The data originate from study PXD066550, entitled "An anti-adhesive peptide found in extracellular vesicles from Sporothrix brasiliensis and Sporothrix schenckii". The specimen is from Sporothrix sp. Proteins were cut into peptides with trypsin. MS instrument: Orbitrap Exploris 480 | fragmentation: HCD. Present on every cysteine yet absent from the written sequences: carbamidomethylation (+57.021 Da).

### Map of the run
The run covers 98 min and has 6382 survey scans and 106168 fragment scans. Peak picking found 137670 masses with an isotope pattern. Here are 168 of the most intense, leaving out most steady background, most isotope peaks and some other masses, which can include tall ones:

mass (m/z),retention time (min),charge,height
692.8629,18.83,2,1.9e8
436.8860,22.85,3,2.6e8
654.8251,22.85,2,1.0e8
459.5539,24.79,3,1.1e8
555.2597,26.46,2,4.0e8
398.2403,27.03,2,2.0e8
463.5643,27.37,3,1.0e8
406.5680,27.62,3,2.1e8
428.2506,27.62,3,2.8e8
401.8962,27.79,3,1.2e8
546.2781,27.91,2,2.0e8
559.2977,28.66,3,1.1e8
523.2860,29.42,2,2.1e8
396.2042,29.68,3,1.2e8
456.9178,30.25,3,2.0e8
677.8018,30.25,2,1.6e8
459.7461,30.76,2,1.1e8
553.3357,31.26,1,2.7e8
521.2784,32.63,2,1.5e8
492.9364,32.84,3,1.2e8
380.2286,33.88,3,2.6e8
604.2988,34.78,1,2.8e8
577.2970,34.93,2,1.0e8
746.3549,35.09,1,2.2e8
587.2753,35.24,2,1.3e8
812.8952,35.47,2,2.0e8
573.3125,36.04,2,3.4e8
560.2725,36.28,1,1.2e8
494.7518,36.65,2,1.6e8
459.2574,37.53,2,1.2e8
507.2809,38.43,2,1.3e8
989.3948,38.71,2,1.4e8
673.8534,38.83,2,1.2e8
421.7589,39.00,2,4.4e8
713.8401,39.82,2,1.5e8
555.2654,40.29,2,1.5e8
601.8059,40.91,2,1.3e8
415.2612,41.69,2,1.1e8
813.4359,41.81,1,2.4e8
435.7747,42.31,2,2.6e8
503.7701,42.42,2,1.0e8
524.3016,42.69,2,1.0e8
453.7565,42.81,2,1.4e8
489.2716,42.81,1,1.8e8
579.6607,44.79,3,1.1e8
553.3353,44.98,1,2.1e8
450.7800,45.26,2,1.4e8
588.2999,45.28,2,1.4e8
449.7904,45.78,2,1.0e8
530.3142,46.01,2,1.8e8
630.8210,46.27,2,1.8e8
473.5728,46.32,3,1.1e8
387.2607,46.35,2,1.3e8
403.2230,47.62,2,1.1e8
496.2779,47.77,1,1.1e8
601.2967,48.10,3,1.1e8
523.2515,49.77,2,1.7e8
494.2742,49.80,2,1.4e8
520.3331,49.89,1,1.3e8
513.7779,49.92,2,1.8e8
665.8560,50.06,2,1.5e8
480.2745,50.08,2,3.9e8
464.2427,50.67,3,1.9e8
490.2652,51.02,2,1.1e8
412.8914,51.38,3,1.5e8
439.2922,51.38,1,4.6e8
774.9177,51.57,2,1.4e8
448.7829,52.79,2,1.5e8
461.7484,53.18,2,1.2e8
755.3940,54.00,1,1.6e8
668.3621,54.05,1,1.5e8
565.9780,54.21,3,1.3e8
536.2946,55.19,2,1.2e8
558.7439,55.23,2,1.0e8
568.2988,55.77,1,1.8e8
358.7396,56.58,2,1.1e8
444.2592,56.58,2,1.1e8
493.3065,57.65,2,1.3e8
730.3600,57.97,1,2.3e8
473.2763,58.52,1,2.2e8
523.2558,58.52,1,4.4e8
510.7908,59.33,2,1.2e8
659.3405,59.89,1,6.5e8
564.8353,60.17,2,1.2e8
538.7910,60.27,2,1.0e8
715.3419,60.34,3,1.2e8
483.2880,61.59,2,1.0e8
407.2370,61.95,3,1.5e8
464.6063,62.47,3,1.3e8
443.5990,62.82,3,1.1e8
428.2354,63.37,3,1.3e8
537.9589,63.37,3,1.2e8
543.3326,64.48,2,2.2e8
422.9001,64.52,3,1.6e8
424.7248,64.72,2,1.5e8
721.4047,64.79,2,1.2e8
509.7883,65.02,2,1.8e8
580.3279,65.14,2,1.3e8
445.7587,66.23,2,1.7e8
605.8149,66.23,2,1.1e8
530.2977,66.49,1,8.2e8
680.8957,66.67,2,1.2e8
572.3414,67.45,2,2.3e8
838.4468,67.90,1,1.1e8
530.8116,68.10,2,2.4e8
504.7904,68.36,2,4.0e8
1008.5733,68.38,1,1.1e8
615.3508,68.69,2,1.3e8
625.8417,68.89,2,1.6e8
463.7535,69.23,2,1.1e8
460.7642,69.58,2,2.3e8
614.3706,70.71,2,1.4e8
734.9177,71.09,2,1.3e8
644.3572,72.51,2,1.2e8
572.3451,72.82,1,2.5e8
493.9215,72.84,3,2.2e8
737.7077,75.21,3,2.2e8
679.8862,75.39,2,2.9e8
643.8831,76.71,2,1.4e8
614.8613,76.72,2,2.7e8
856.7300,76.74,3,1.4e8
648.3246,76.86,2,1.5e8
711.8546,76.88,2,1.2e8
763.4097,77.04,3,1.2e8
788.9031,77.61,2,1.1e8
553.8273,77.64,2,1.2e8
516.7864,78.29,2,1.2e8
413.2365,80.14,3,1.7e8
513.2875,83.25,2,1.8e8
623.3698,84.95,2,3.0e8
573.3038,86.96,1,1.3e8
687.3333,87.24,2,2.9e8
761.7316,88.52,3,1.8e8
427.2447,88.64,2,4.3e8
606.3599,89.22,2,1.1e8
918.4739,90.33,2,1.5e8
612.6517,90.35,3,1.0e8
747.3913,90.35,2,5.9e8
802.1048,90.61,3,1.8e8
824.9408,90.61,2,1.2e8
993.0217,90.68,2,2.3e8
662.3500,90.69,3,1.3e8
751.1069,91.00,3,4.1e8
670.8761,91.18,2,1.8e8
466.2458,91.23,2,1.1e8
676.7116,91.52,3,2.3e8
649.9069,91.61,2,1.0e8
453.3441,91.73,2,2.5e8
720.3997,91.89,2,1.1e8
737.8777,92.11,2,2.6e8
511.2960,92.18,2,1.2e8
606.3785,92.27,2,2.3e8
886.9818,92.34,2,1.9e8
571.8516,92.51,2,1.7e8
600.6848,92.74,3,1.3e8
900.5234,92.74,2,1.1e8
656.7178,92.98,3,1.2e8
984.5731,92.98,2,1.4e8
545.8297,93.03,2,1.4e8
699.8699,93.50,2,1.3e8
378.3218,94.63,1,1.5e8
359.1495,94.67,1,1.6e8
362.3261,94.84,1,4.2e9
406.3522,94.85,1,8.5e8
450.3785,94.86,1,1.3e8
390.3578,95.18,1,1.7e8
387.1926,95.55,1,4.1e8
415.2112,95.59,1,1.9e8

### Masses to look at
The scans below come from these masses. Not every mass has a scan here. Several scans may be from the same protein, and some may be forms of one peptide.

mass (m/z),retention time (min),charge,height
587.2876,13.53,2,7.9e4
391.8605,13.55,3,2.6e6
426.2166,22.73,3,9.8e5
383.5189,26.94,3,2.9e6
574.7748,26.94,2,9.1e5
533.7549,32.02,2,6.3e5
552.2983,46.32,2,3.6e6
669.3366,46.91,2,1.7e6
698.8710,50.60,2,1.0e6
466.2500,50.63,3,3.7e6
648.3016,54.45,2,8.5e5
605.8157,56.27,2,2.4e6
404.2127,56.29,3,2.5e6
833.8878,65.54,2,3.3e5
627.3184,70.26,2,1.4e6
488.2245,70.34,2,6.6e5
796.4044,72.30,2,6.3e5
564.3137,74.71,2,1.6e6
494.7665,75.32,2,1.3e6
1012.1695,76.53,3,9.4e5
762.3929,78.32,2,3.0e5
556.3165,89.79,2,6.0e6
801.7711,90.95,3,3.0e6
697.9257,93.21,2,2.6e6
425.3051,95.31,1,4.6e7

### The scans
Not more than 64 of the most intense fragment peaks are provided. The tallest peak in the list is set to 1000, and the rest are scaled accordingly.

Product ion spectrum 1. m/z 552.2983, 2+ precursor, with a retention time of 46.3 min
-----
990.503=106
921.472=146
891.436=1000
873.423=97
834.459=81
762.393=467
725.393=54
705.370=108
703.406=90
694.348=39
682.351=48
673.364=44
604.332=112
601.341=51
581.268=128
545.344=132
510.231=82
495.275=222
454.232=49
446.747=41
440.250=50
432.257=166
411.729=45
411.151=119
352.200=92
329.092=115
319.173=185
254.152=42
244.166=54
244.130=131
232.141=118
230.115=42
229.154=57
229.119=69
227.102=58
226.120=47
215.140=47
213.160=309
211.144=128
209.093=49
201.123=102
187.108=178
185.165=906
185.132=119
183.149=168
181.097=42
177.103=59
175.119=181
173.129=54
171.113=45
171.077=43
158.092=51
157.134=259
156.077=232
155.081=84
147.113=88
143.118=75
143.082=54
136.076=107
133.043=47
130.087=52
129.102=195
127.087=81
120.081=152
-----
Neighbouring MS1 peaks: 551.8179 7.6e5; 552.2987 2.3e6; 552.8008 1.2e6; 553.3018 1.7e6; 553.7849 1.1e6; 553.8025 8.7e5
Assigned peaks: imm C(cam) (133.043) | y(1)-NH3 (158.092) | internal IS-CO (173.129) | y(1) (175.119) | a(2) (185.165) | internal IS (201.123) | b(2) (213.160) | internal VE (229.119) | y(2) (232.141) | y(3) (319.173) | y(4) (432.257) | y(5) (545.344) | y(6) (705.370) | y(7) (762.393) | y(8)-H2O (873.423) | y(8) (891.436) | y(9) (990.503)
Possible identities:
- LVEGCLISGR: 0.99
Source protein: NADH dehydrogenase [ubiquinone] flavoprotein 1, mitochondrial (NDH51, A0ABP0BRU8, Sporothrix eucalyptigena)

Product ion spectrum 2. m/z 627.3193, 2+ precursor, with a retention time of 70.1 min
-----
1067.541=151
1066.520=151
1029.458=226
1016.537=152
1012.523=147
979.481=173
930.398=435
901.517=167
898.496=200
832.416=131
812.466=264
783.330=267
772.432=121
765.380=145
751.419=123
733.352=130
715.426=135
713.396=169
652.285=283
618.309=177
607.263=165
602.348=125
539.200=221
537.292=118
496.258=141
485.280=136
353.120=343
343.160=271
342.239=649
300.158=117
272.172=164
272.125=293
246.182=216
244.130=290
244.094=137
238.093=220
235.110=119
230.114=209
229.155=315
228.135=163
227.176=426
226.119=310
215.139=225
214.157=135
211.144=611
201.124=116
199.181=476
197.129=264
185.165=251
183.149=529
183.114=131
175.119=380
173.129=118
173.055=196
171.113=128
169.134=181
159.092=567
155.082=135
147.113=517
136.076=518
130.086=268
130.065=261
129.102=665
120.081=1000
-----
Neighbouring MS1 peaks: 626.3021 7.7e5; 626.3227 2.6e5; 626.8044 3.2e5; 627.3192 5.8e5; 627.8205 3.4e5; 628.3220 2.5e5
Assigned peaks: y(1)-H2O (129.102) | y(1)-NH3 (130.086) | y(1) (147.113) | imm W (159.092) | y(2)-NH3 (229.155) | b(2) (238.093) | y(2) (246.182) | internal NEV (343.160) | b(3) (353.120) | b(4) (539.200) | y(5) (602.348) | prec-H2O^2+ (618.309) | b(5) (652.285) | y(7) (901.517) | y(8) (1016.537)
Possible identities:
- (carb)-GHDWIINEVK: 0.85
Source protein: NADH dehydrogenase [ubiquinone] flavoprotein 1, mitochondrial (NDH51, A0ABP0BRU8, Sporothrix eucalyptigena)

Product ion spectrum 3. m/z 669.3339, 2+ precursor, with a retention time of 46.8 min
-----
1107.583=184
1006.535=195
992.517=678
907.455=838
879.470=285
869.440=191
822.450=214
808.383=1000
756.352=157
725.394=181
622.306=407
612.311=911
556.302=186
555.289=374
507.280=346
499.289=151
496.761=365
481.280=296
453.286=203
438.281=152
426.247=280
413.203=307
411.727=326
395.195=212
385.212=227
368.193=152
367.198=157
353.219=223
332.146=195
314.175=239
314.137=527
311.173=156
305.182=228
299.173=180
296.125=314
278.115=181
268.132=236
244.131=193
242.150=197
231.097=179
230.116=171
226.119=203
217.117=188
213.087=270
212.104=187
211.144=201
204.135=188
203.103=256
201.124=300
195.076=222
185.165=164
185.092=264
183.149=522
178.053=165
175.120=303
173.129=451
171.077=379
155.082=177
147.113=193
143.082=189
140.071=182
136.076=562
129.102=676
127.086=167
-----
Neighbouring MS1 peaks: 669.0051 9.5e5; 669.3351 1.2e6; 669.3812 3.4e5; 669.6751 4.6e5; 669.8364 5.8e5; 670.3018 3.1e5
Assigned peaks: y(1)-H2O (129.102) | y(1) (147.113) | a(2) (203.103) | y(2) (204.135) | b(2)-H2O (213.087) | b(2) (231.097) | y(3) (305.182) | b(3)-H2O (314.137) | b(3) (332.146) | b(4)-H2O (413.203) | y(5) (507.280) | y(6) (622.306) | y(7) (808.383) | y(8) (907.455)
Possible identities:
- ETTVVWDTTTGK: 0.99
Source protein: glycerol kinase (GUT1_2, A0ABP0CNY7, Sporothrix eucalyptigena)

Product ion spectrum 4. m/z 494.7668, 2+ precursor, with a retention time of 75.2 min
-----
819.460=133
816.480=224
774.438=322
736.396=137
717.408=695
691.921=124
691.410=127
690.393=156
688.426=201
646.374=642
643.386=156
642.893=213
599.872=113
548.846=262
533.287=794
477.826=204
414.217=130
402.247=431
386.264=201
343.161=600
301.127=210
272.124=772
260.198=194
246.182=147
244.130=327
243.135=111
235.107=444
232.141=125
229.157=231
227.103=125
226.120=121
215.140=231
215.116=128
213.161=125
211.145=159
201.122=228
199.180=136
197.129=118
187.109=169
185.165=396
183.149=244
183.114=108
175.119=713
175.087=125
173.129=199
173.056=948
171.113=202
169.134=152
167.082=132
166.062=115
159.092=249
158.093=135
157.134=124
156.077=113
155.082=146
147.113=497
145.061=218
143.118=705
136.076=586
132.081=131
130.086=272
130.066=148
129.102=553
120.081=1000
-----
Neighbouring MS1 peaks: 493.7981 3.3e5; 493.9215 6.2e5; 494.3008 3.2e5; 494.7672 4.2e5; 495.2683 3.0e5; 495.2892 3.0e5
Assigned peaks: a(1) (145.061) | y(1)-NH3 (158.093) | b(1) (173.056) | y(1) (175.119) | y(2)-NH3 (215.116) | y(2) (232.141) | a(2) (244.130) | b(2) (272.124) | b(3) (343.161) | y(5) (533.287) | y(6) (646.374) | y(7) (717.408) | y(8) (816.480)
Possible identities:
- (carb)-EVAILGMGR: 0.90
Source protein: Dihydrolipoamide acetyltransferase component of pyruvate dehydrogenase complex (SEPCBS119000_000402, A0ABP0D807, Sporothrix epigloea)

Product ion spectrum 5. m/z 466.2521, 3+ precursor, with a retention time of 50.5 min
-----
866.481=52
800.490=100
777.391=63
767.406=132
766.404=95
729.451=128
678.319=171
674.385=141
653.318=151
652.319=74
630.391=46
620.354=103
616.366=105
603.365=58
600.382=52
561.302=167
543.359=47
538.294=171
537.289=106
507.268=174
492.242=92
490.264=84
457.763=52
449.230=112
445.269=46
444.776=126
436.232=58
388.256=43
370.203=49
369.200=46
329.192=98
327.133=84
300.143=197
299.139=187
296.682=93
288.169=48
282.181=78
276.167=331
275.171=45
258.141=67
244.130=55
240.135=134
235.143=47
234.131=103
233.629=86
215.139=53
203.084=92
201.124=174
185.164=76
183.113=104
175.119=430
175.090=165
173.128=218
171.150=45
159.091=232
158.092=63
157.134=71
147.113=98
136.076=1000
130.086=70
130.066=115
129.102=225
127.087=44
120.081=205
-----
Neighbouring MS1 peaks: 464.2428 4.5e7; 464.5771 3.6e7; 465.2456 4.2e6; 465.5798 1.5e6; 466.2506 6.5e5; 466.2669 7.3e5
Assigned peaks: a(2) (157.134) | y(1)-NH3 (158.092) | imm W (159.091) | y(1) (175.119) | y(2) (276.167) | b(4) (436.232) | y(4) (492.242) | b(5) (507.268) | b(6) (620.354) | y(5) (678.319) | y(6) (777.391)
Possible identities:
- ALHNAIVWTDTR: 0.99
Source protein: glycerol kinase (GUT1_2, A0ABP0CNY7, Sporothrix eucalyptigena)

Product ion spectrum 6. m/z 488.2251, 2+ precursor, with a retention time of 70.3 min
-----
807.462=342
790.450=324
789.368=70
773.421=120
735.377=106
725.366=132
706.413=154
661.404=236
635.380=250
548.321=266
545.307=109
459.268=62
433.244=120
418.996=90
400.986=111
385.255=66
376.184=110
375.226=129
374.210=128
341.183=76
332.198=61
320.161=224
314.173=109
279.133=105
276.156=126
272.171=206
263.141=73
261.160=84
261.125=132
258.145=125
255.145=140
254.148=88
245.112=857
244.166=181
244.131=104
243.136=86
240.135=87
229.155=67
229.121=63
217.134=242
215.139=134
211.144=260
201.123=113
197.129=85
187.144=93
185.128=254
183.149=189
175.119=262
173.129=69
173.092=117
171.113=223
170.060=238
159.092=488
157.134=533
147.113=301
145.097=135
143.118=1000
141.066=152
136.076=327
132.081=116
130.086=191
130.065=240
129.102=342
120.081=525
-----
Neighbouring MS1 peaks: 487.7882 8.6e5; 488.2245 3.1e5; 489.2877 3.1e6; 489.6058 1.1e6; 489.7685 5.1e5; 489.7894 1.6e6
Assigned peaks: imm F (120.081) | y(1)-H2O (129.102) | y(1)-NH3 (130.086) | y(1) (147.113) | imm W (159.092) | y(6)-CH4SO (725.366) | y(6) (789.368)
Possible identities:
- WSFM(ox)NFK: 0.90
Source protein: NADH dehydrogenase [ubiquinone] flavoprotein 1, mitochondrial (NDH51, A0ABP0BRU8, Sporothrix eucalyptigena)

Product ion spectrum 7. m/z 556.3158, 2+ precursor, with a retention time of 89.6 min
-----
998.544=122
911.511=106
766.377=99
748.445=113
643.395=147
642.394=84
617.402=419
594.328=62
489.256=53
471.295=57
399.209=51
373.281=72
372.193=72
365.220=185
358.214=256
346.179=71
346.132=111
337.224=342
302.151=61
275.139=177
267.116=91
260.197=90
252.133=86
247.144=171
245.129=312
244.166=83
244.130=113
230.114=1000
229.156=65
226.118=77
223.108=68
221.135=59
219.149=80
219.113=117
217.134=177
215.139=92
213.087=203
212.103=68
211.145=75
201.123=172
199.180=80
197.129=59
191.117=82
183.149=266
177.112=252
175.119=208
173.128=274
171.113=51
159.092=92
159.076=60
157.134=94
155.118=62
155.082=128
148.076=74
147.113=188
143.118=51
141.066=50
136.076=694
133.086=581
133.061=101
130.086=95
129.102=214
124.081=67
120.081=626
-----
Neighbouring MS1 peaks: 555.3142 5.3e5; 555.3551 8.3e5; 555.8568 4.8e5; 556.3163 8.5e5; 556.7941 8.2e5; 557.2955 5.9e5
Assigned peaks: imm F (120.081) | y(1)-H2O (129.102) | y(1)-NH3 (130.086) | imm Y (136.076) | y(1) (147.113) | a(2) (173.128) | b(2) (201.123) | y(2) (260.197) | b(3)-H2O (346.179) | internal PFI (358.214) | y(3) (373.281) | internal PFII (471.295) | internal MPFI (489.256) | y(5) (617.402) | y(6) (748.445) | y(7) (911.511) | y(8) (998.544)
Possible identities:
- LSYMPFIIK: 0.99
Source protein: a variant or close relative of Dihydrolipoamide acetyltransferase component of pyruvate dehydrogenase complex (SEPCBS119000_000402, A0ABP0D807, Sporothrix epigloea)

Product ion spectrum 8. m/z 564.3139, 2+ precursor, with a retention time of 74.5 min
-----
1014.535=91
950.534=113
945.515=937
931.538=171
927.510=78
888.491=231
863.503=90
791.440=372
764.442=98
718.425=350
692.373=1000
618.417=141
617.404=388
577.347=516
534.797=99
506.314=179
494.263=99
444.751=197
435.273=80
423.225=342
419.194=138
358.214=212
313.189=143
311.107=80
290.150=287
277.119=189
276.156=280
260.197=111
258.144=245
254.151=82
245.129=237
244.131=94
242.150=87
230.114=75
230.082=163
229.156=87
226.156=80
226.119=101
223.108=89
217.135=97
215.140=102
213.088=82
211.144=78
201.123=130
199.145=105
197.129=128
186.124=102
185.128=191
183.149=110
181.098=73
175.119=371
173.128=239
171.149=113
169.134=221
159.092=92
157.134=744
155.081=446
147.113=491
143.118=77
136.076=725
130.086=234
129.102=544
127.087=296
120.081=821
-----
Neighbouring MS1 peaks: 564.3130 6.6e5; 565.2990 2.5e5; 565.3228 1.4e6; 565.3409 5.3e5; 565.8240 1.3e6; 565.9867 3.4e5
Against scan 7, the neutral mass is about 16.00 Da heavier. Recurring here: scan 7's b(2), y(1), y(2) and y(5). Shifted by that mass: scan 7's y(6) to 764.442, y(7) to 927.510, y(8) to 1014.535.
Assigned peaks: imm F (120.081) | y(1)-H2O (129.102) | y(1)-NH3 (130.086) | imm Y (136.076) | y(1) (147.113) | a(2) (173.128) | b(2) (201.123) | y(2) (260.197) | internal PFI (358.214) | y(5) (617.404) | y(6) (764.442) | y(7)-CH4SO (863.503) | y(7) (927.510) | y(8)-CH4SO (950.534) | y(8) (1014.535)
Possible identities:
- LSYM(ox)PFIIK: 0.99
Source protein: a variant or close relative of Dihydrolipoamide acetyltransferase component of pyruvate dehydrogenase complex (SEPCBS119000_000402, A0ABP0D807, Sporothrix epigloea)

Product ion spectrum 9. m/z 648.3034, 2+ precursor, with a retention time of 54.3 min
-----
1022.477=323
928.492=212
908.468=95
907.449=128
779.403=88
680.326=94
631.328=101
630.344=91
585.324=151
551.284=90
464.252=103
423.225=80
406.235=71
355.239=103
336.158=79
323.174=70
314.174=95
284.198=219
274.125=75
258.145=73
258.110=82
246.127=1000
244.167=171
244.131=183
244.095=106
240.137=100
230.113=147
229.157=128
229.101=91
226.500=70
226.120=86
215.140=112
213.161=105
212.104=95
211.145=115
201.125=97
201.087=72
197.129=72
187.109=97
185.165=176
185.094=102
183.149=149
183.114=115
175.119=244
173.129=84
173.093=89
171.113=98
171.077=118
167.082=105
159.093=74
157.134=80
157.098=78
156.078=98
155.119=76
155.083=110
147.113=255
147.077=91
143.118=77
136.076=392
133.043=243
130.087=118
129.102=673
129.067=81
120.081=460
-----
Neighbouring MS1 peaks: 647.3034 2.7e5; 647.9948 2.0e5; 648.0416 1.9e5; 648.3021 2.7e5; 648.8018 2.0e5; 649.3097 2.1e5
Assigned peaks: imm F (120.081) | y(1)-H2O (129.102) | y(1)-NH3 (130.087) | a(1) (133.043) | y(1) (147.113) | internal DGA (244.095) | a(2) (246.127) | y(2)-H2O (258.145) | b(2) (274.125) | y(3) (423.225) | y(4) (551.284) | y(5) (680.326) | y(6) (779.403) | y(8) (907.449) | y(9) (1022.477)
Possible identities:
- CIDGAVEQFEK: 0.99
Source protein: glycerol kinase (GUT1_2, A0ABP0CNY7, Sporothrix eucalyptigena)

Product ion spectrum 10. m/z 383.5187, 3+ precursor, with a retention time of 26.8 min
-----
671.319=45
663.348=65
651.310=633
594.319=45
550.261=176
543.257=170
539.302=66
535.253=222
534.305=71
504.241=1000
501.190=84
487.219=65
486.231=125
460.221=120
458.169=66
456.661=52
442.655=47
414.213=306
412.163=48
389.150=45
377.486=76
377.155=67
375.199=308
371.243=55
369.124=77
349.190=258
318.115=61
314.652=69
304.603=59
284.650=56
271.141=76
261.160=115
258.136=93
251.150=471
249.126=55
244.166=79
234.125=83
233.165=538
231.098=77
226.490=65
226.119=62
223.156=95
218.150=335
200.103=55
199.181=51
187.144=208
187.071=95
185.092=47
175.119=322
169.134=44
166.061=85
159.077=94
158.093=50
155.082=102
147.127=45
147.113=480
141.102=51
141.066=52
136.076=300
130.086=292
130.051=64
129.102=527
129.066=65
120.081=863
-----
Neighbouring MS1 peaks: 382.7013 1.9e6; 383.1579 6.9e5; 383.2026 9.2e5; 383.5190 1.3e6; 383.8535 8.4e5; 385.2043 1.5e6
Assigned peaks: y(1)-H2O (129.102) | y(1)-NH3 (130.086) | imm Y (136.076) | y(1) (147.113) | y(2) (218.150) | a(2) (223.156) | b(2) (251.150) | internal GEM (318.115) | y(3) (349.190) | internal AGEM (389.150) | b(3) (414.213) | y(4)-H2O (460.221) | y(5) (535.253) | b(4) (543.257) | b(6) (671.319)
Possible identities:
- LHYEAGEMAK: 0.99
Source protein: Dihydrolipoamide acetyltransferase component of pyruvate dehydrogenase complex (SEPCBS119000_000402, A0ABP0D807, Sporothrix epigloea)

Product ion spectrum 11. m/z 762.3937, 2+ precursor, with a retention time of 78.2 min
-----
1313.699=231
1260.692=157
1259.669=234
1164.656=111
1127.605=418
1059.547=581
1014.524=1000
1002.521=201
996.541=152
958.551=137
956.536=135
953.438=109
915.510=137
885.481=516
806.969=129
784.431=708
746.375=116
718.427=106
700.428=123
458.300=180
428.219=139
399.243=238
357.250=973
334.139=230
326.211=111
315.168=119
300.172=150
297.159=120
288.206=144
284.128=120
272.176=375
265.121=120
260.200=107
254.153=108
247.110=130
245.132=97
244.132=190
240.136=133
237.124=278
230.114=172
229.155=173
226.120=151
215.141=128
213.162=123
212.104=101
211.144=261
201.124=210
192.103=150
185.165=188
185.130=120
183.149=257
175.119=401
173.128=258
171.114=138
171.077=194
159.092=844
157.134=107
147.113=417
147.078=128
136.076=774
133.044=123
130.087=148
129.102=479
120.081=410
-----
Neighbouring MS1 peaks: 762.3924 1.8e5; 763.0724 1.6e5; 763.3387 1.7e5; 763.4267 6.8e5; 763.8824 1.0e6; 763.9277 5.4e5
Assigned peaks: imm Y (136.076) | y(1) (175.119) | a(2) (237.124) | b(2)-H2O (247.110) | b(2) (265.121) | y(2) (288.206) | b(3)-H2O (334.139) | y(7) (915.510) | y(8) (1002.521) | y(9) (1059.547) | y(11) (1259.669)
Possible identities:
- YTSLGSSYYTILR: 0.99
Source protein: Mitochondrial carrier protein (SEUCBS140593_007470, A0ABP0CG99, Sporothrix eucalyptigena)

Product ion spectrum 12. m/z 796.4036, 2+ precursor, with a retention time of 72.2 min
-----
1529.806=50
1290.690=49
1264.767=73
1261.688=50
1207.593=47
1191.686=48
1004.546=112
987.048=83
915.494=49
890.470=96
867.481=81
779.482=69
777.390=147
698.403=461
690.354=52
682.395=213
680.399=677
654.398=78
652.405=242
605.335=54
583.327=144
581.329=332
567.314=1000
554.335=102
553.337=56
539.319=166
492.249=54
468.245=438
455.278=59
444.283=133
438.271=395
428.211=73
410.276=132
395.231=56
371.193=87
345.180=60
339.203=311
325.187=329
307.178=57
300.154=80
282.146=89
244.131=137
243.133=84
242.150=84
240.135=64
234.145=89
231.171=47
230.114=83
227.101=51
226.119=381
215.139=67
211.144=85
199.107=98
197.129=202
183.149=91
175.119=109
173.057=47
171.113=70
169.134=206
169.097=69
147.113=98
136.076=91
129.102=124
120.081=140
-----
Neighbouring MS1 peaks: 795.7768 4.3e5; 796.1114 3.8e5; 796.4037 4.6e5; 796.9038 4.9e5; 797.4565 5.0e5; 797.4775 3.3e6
Assigned peaks: y(1)-H2O (129.102) | y(1) (147.113) | y(2)-H2O (244.131) | y(4) (492.249) | y(5) (605.335) | y(10) (1004.546) | y(13) (1261.688)
Possible identities:
- DSQSGLGTAAVIVMDK: 0.90
Source protein: NADH dehydrogenase [ubiquinone] flavoprotein 1, mitochondrial (NDH51, A0ABP0BRU8, Sporothrix eucalyptigena)

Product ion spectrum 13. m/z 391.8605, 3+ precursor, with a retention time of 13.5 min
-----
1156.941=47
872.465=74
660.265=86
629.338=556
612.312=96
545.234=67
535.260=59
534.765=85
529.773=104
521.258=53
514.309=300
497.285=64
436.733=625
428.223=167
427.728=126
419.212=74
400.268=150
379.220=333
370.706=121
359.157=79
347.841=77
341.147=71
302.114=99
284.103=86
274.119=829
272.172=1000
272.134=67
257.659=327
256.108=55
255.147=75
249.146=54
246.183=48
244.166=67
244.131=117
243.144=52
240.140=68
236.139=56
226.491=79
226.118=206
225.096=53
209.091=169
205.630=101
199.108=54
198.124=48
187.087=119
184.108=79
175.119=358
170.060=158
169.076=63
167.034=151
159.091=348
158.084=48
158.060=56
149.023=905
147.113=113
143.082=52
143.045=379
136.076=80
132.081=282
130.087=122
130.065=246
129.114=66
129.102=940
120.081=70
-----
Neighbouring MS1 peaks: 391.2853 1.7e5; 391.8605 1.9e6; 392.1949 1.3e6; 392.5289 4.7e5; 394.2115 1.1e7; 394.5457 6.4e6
Assigned peaks: imm R (129.114) | imm W (159.091) | y(1) (175.119) | internal NK (243.144) | internal DK (244.131) | y(4)-NH3^2+ (249.146) | y(2)-NH3 (255.147) | y(4)^2+ (257.659) | y(2) (272.172) | a(2) (274.119) | b(2)-H2O (284.103) | b(2) (302.114) | internal DKD (359.157) | y(6)-NH3^2+ (370.706) | y(6)^2+ (379.220) | y(3) (400.268) | y(7)-H2O^2+ (427.728) | y(7)-NH3^2+ (428.223) | y(7)^2+ (436.733) | y(4)-NH3 (497.285) | y(4) (514.309) | y(8)-NH3^2+ (521.258) | y(8)^2+ (529.773) | b(4) (545.234) | y(5)-NH3 (612.312) | y(5) (629.338) | b(5) (660.265) | y(7) (872.465)
Possible identities:
- DWDKDNKPR: 0.99
Source protein: NADH dehydrogenase [ubiquinone] flavoprotein 1, mitochondrial (NDH51, A0ABP0BRU8, Sporothrix eucalyptigena)

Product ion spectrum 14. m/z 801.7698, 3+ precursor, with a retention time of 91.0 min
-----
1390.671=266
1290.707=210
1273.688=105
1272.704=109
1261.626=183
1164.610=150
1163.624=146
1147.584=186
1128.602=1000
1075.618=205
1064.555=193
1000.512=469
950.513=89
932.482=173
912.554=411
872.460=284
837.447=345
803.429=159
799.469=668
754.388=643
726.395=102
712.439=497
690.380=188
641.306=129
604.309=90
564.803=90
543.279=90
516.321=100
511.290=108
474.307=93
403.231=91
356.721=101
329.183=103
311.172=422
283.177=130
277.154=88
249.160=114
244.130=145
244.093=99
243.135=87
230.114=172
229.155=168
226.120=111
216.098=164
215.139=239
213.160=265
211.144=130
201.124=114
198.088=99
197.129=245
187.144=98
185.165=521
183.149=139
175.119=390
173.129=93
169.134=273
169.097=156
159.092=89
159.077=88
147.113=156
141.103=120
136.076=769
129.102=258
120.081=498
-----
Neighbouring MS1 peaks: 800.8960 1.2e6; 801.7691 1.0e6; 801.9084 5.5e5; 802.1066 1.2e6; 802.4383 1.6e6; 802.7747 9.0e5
Assigned peaks: imm Y (136.076) | y(1) (175.119) | b(3)-H2O (198.088) | b(3) (216.098) | b(4)-H2O (311.172) | b(4) (329.183) | y(6)^2+ (356.721) | y(3) (403.231) | b(6)-H2O (511.290) | y(6) (712.439) | y(7) (799.469) | y(8) (912.554) | y(9) (1075.618) | y(12)-H2O (1272.704) | y(12)-NH3 (1273.688) | y(12) (1290.707)
Possible identities:
- GGTITVSNIGNVGGTYLSPVIVER: 0.90
Source protein: Dihydrolipoamide acetyltransferase component of pyruvate dehydrogenase complex (SEPCBS119000_000402, A0ABP0D807, Sporothrix epigloea)

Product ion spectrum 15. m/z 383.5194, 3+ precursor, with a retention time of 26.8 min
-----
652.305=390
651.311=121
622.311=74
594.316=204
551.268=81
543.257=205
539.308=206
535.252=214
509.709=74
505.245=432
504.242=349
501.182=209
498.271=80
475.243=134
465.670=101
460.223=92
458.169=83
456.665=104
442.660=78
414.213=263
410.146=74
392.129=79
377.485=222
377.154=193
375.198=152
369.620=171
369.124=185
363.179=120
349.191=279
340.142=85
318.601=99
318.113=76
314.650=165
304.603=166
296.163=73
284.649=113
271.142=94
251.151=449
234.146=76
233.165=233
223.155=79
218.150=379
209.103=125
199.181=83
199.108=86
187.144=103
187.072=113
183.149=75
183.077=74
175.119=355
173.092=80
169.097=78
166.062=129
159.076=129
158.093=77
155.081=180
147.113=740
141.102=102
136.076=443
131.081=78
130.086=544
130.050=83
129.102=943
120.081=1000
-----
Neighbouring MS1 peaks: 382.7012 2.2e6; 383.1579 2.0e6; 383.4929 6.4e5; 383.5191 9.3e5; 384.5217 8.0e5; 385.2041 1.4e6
Same precursor as scan 10 and at about the same time. Recurring here: that scan's b(2), b(3), b(4), y(1), y(2), y(3) and y(5).
Assigned peaks: y(1)-H2O (129.102) | y(1)-NH3 (130.086) | imm Y (136.076) | y(1) (147.113) | y(2) (218.150) | a(2) (223.155) | b(2) (251.151) | internal GEM (318.113) | y(3) (349.191) | b(3) (414.213) | y(4)-H2O (460.223) | y(5) (535.252) | b(4) (543.257)
Possible identities:
- LHYEAGEMAK: 0.99
Source protein: Dihydrolipoamide acetyltransferase component of pyruvate dehydrogenase complex (SEPCBS119000_000402, A0ABP0D807, Sporothrix epigloea)

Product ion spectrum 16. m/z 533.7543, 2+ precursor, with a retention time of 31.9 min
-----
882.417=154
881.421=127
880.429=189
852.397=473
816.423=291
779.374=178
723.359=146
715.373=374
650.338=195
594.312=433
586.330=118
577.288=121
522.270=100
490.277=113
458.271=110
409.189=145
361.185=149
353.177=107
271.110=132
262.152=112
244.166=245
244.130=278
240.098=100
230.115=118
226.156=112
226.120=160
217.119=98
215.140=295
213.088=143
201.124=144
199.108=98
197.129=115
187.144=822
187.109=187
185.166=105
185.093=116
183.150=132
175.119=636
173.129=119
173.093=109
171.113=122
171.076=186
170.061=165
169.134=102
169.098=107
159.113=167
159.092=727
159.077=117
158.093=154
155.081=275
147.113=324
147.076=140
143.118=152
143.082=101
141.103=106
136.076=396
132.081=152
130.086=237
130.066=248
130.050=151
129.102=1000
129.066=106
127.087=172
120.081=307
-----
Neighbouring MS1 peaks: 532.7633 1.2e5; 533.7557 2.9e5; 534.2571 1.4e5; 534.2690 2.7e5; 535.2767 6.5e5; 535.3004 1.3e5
Assigned peaks: y(1)-NH3 (158.093) | imm W (159.092) | y(1) (175.119) | y(2) (262.152) | y(3) (409.189) | y(4)-CH4SO (458.271) | y(4) (522.270) | y(5)-CH4SO (586.330) | y(5) (650.338) | y(6)-CH4SO (715.373) | y(6) (779.374) | y(7)-CH4SO (816.423) | y(7) (880.429)
Possible identities:
- WTEQIM(ox)SR: 0.99
Source protein: NADH dehydrogenase [ubiquinone] flavoprotein 1, mitochondrial (NDH51, A0ABP0BRU8, Sporothrix eucalyptigena)

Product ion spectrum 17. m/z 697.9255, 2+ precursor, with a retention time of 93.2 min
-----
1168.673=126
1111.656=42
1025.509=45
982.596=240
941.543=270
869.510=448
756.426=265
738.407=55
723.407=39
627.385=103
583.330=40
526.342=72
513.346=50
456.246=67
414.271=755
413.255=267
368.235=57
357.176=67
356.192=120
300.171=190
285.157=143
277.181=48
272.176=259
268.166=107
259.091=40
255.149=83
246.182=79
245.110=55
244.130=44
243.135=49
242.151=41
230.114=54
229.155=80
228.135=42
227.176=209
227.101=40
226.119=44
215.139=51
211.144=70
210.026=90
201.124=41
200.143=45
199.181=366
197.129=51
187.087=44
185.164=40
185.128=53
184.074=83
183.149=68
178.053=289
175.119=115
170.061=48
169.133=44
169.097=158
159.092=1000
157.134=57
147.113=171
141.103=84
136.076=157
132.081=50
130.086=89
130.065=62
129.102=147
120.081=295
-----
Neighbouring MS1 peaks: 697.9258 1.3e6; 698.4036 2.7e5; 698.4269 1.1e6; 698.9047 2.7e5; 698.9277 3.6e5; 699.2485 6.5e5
Assigned peaks: y(1)-H2O (129.102) | y(1)-NH3 (130.086) | internal PA-CO (141.103) | y(1) (147.113) | imm W (159.092) | internal PA (169.097) | internal VP-CO (169.133) | internal VP (197.129) | a(2) (199.181) | internal LE-CO (215.139) | b(2) (227.176) | y(2)-NH3 (229.155) | internal LE (243.135) | y(2) (246.182) | internal VPA (268.166) | internal LW-CO (272.176) | internal LW (300.171) | internal LEN (357.176) | b(3) (413.255) | y(4) (414.271) | internal LENV (456.246) | b(4) (526.342) | y(6) (627.385) | y(7) (756.426) | y(8) (869.510) | y(9) (982.596) | y(10) (1168.673)
Possible identities:
- LLWLLENVPAVK: 0.99
Source protein: glycerol kinase (GUT1_2, A0ABP0CNY7, Sporothrix eucalyptigena)

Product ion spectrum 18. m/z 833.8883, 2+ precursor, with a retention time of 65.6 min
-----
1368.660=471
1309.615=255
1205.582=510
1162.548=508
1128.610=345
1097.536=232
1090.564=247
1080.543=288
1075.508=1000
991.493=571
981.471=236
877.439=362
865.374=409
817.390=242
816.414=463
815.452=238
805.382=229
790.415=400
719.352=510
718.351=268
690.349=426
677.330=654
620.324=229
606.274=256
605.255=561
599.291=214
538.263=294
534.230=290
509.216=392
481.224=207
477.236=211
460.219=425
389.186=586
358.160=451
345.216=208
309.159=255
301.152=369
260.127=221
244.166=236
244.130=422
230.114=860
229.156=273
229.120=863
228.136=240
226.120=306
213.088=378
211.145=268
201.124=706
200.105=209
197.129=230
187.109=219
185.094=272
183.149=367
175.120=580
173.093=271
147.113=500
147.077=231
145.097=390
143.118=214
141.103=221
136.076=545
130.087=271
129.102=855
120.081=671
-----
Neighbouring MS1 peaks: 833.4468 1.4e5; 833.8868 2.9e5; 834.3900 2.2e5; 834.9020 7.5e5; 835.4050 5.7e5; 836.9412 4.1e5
Assigned peaks: imm F (120.081) | y(1)-H2O (129.102) | y(1)-NH3 (130.087) | y(1) (147.113) | a(2) (201.124) | b(2) (229.120) | y(2)-H2O (244.130) | b(3) (358.160) | y(4) (477.236) | y(8)-NH3^2+ (481.224) | y(9)^2+ (538.263) | internal PLCEV (599.291) | y(7) (865.374) | y(9) (1075.508) | y(10) (1162.548) | y(11) (1309.615)
Possible identities:
- VEEFSPLCEVQSDK: 0.98
Source protein: Dihydrolipoamide acetyltransferase component of pyruvate dehydrogenase complex (SEPCBS119000_000402, A0ABP0D807, Sporothrix epigloea)

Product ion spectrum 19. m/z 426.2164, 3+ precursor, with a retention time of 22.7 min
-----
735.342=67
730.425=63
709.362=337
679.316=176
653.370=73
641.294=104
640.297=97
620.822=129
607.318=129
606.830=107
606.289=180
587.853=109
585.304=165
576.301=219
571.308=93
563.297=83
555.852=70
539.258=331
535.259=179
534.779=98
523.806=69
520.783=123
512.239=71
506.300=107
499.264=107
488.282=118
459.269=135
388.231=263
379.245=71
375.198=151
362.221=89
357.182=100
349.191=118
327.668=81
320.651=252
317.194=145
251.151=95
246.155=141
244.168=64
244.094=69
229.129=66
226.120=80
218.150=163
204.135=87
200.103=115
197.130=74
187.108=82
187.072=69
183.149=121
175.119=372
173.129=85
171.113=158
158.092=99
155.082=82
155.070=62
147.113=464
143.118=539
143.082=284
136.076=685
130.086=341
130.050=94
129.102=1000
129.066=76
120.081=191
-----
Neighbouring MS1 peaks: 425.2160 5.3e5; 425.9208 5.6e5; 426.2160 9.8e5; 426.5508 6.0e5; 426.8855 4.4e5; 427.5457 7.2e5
Against scan 15, this peptide measures about 128.09 Da heavier. The peaks in common include that scan's y(1), y(2), y(3) and y(5). Shifted by that mass: scan 15's b(2) to 379.245 (b(3) here).
Assigned peaks: y(1)-H2O (129.102) | y(1)-NH3 (130.086) | imm Y (136.076) | y(1) (147.113) | y(2) (218.150) | b(5)-NH3^2+ (327.668) | y(3) (349.191) | b(3)-NH3 (362.221) | b(3) (379.245) | y(5) (535.259) | y(6) (606.289) | y(7) (735.342)
Possible identities:
- KLHYEAGEMAK: 0.99
Source protein: Dihydrolipoamide acetyltransferase component of pyruvate dehydrogenase complex (SEPCBS119000_000402, A0ABP0D807, Sporothrix epigloea)

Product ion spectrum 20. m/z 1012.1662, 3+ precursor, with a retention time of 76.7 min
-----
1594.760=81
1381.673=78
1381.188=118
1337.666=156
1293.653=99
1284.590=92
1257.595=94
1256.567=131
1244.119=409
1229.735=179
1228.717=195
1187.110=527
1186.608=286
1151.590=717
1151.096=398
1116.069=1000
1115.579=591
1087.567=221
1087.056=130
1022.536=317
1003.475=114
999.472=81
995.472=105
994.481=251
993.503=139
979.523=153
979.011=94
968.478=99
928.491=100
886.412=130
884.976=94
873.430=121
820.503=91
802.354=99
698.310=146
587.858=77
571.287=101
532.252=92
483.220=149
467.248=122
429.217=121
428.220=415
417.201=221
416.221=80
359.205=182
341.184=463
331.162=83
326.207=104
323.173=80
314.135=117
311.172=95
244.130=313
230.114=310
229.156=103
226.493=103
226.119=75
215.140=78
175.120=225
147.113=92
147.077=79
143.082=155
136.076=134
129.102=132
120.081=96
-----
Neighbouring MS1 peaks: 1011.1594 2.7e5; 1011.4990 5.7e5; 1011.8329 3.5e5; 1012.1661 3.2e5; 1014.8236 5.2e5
Assigned peaks: none
Possible identities: none found

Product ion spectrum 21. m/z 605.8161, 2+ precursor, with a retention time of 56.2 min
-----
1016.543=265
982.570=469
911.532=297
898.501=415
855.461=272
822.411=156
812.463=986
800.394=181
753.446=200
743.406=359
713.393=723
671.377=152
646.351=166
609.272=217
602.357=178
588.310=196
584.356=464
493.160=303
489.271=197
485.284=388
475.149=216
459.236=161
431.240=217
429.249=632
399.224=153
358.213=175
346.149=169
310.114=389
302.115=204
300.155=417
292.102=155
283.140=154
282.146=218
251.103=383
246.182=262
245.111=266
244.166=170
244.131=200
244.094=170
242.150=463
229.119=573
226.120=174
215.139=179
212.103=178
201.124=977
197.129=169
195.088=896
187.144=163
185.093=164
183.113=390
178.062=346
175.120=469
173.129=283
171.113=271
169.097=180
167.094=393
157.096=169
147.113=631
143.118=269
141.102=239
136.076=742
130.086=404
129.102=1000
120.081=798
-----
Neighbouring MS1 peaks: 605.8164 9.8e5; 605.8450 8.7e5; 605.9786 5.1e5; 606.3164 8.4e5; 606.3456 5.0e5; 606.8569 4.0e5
Compared with scan 2, the neutral mass is about 43.01 Da lighter. The peaks in common include scan 2's y(1), y(2), y(5) and y(8). Moved by the same mass: that scan's b(2) to 195.088, b(3) to 310.114, b(5) to 609.272.
Assigned peaks: y(1)-H2O (129.102) | y(1)-NH3 (130.086) | y(1) (147.113) | a(2) (167.094) | b(2) (195.088) | y(2) (246.182) | b(3)-H2O (292.102) | b(3) (310.114) | y(4) (489.271) | y(5) (602.357) | b(5) (609.272) | y(8) (1016.543)
Possible identities:
- GHDWIINEVK: 0.99
Source protein: NADH dehydrogenase [ubiquinone] flavoprotein 1, mitochondrial (NDH51, A0ABP0BRU8, Sporothrix eucalyptigena)
Probable co-eluting peptide: EVAVVEVPNVR (2+, m/z 605.84): y(1) (175.120) | b(2) (229.119) | b(3) (300.155) | b(4) (399.224) | y(4) (485.284) | y(5) (584.356) | y(6) (713.393) | y(7) (812.463) | y(8) (911.532) | y(9) (982.570)

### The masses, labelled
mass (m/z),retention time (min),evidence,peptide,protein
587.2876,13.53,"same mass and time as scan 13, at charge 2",DWDKDNKPR,NDH51
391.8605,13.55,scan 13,DWDKDNKPR,NDH51
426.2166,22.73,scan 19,KLHYEAGEMAK,Dihydrolipoamide acetyltransferase component of pyruvate dehydrogenase complex (A0ABP0D807)
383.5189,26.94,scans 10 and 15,LHYEAGEMAK,Dihydrolipoamide acetyltransferase component of pyruvate dehydrogenase complex (A0ABP0D807)
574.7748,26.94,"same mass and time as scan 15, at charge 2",LHYEAGEMAK,Dihydrolipoamide acetyltransferase component of pyruvate dehydrogenase complex (A0ABP0D807)
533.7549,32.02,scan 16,WTEQIM(ox)SR,NDH51
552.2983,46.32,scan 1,LVEGCLISGR,NDH51
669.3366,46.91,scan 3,ETTVVWDTTTGK,glycerol kinase (A0ABP0CNY7)
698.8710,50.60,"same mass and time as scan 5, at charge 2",ALHNAIVWTDTR,glycerol kinase (A0ABP0CNY7)
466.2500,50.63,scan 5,ALHNAIVWTDTR,glycerol kinase (A0ABP0CNY7)
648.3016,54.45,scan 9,CIDGAVEQFEK,glycerol kinase (A0ABP0CNY7)
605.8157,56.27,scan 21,GHDWIINEVK,NDH51
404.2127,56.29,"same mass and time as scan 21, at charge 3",GHDWIINEVK,NDH51
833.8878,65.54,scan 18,VEEFSPLCEVQSDK,Dihydrolipoamide acetyltransferase component of pyruvate dehydrogenase complex (A0ABP0D807)
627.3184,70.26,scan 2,(carb)-GHDWIINEVK,NDH51
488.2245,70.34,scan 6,WSFM(ox)NFK,NDH51
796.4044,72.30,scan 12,DSQSGLGTAAVIVMDK,NDH51
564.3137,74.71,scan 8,LSYM(ox)PFIIK,a variant or close relative of Dihydrolipoamide acetyltransferase component of pyruvate dehydrogenase complex (A0ABP0D807)
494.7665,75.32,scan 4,(carb)-EVAILGMGR,Dihydrolipoamide acetyltransferase component of pyruvate dehydrogenase complex (A0ABP0D807)
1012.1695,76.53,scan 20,not assigned,-
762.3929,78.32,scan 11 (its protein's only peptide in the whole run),YTSLGSSYYTILR,Mitochondrial carrier protein (A0ABP0CG99) (rests on one peptide)
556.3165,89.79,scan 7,LSYMPFIIK,a variant or close relative of Dihydrolipoamide acetyltransferase component of pyruvate dehydrogenase complex (A0ABP0D807)
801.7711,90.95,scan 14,GGTITVSNIGNVGGTYLSPVIVER,Dihydrolipoamide acetyltransferase component of pyruvate dehydrogenase complex (A0ABP0D807)
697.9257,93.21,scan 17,LLWLLENVPAVK,glycerol kinase (A0ABP0CNY7)
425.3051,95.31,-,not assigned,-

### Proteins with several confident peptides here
- Scans 1, 2, 6, 12, 13, 16 and 21: 6 peptides of NADH dehydrogenase [ubiquinone] flavoprotein 1, mitochondrial (NDH51, A0ABP0BRU8, Sporothrix eucalyptigena). These scans cover residues 107-116, 134-149, 176-185, 382-397 and 429-436 of its 519 residues.
- Scans 3, 5, 9 and 17: 4 peptides of glycerol kinase (GUT1_2, A0ABP0CNY7, Sporothrix eucalyptigena). These scans cover residues 65-75, 93-116 and 150-161 of its 514 residues.
- Scans 4, 7, 8, 10, 14, 15, 18 and 19: 6 peptides of Dihydrolipoamide acetyltransferase component of pyruvate dehydrogenase complex (SEPCBS119000_000402, A0ABP0D807, Sporothrix epigloea) or of its close relatives.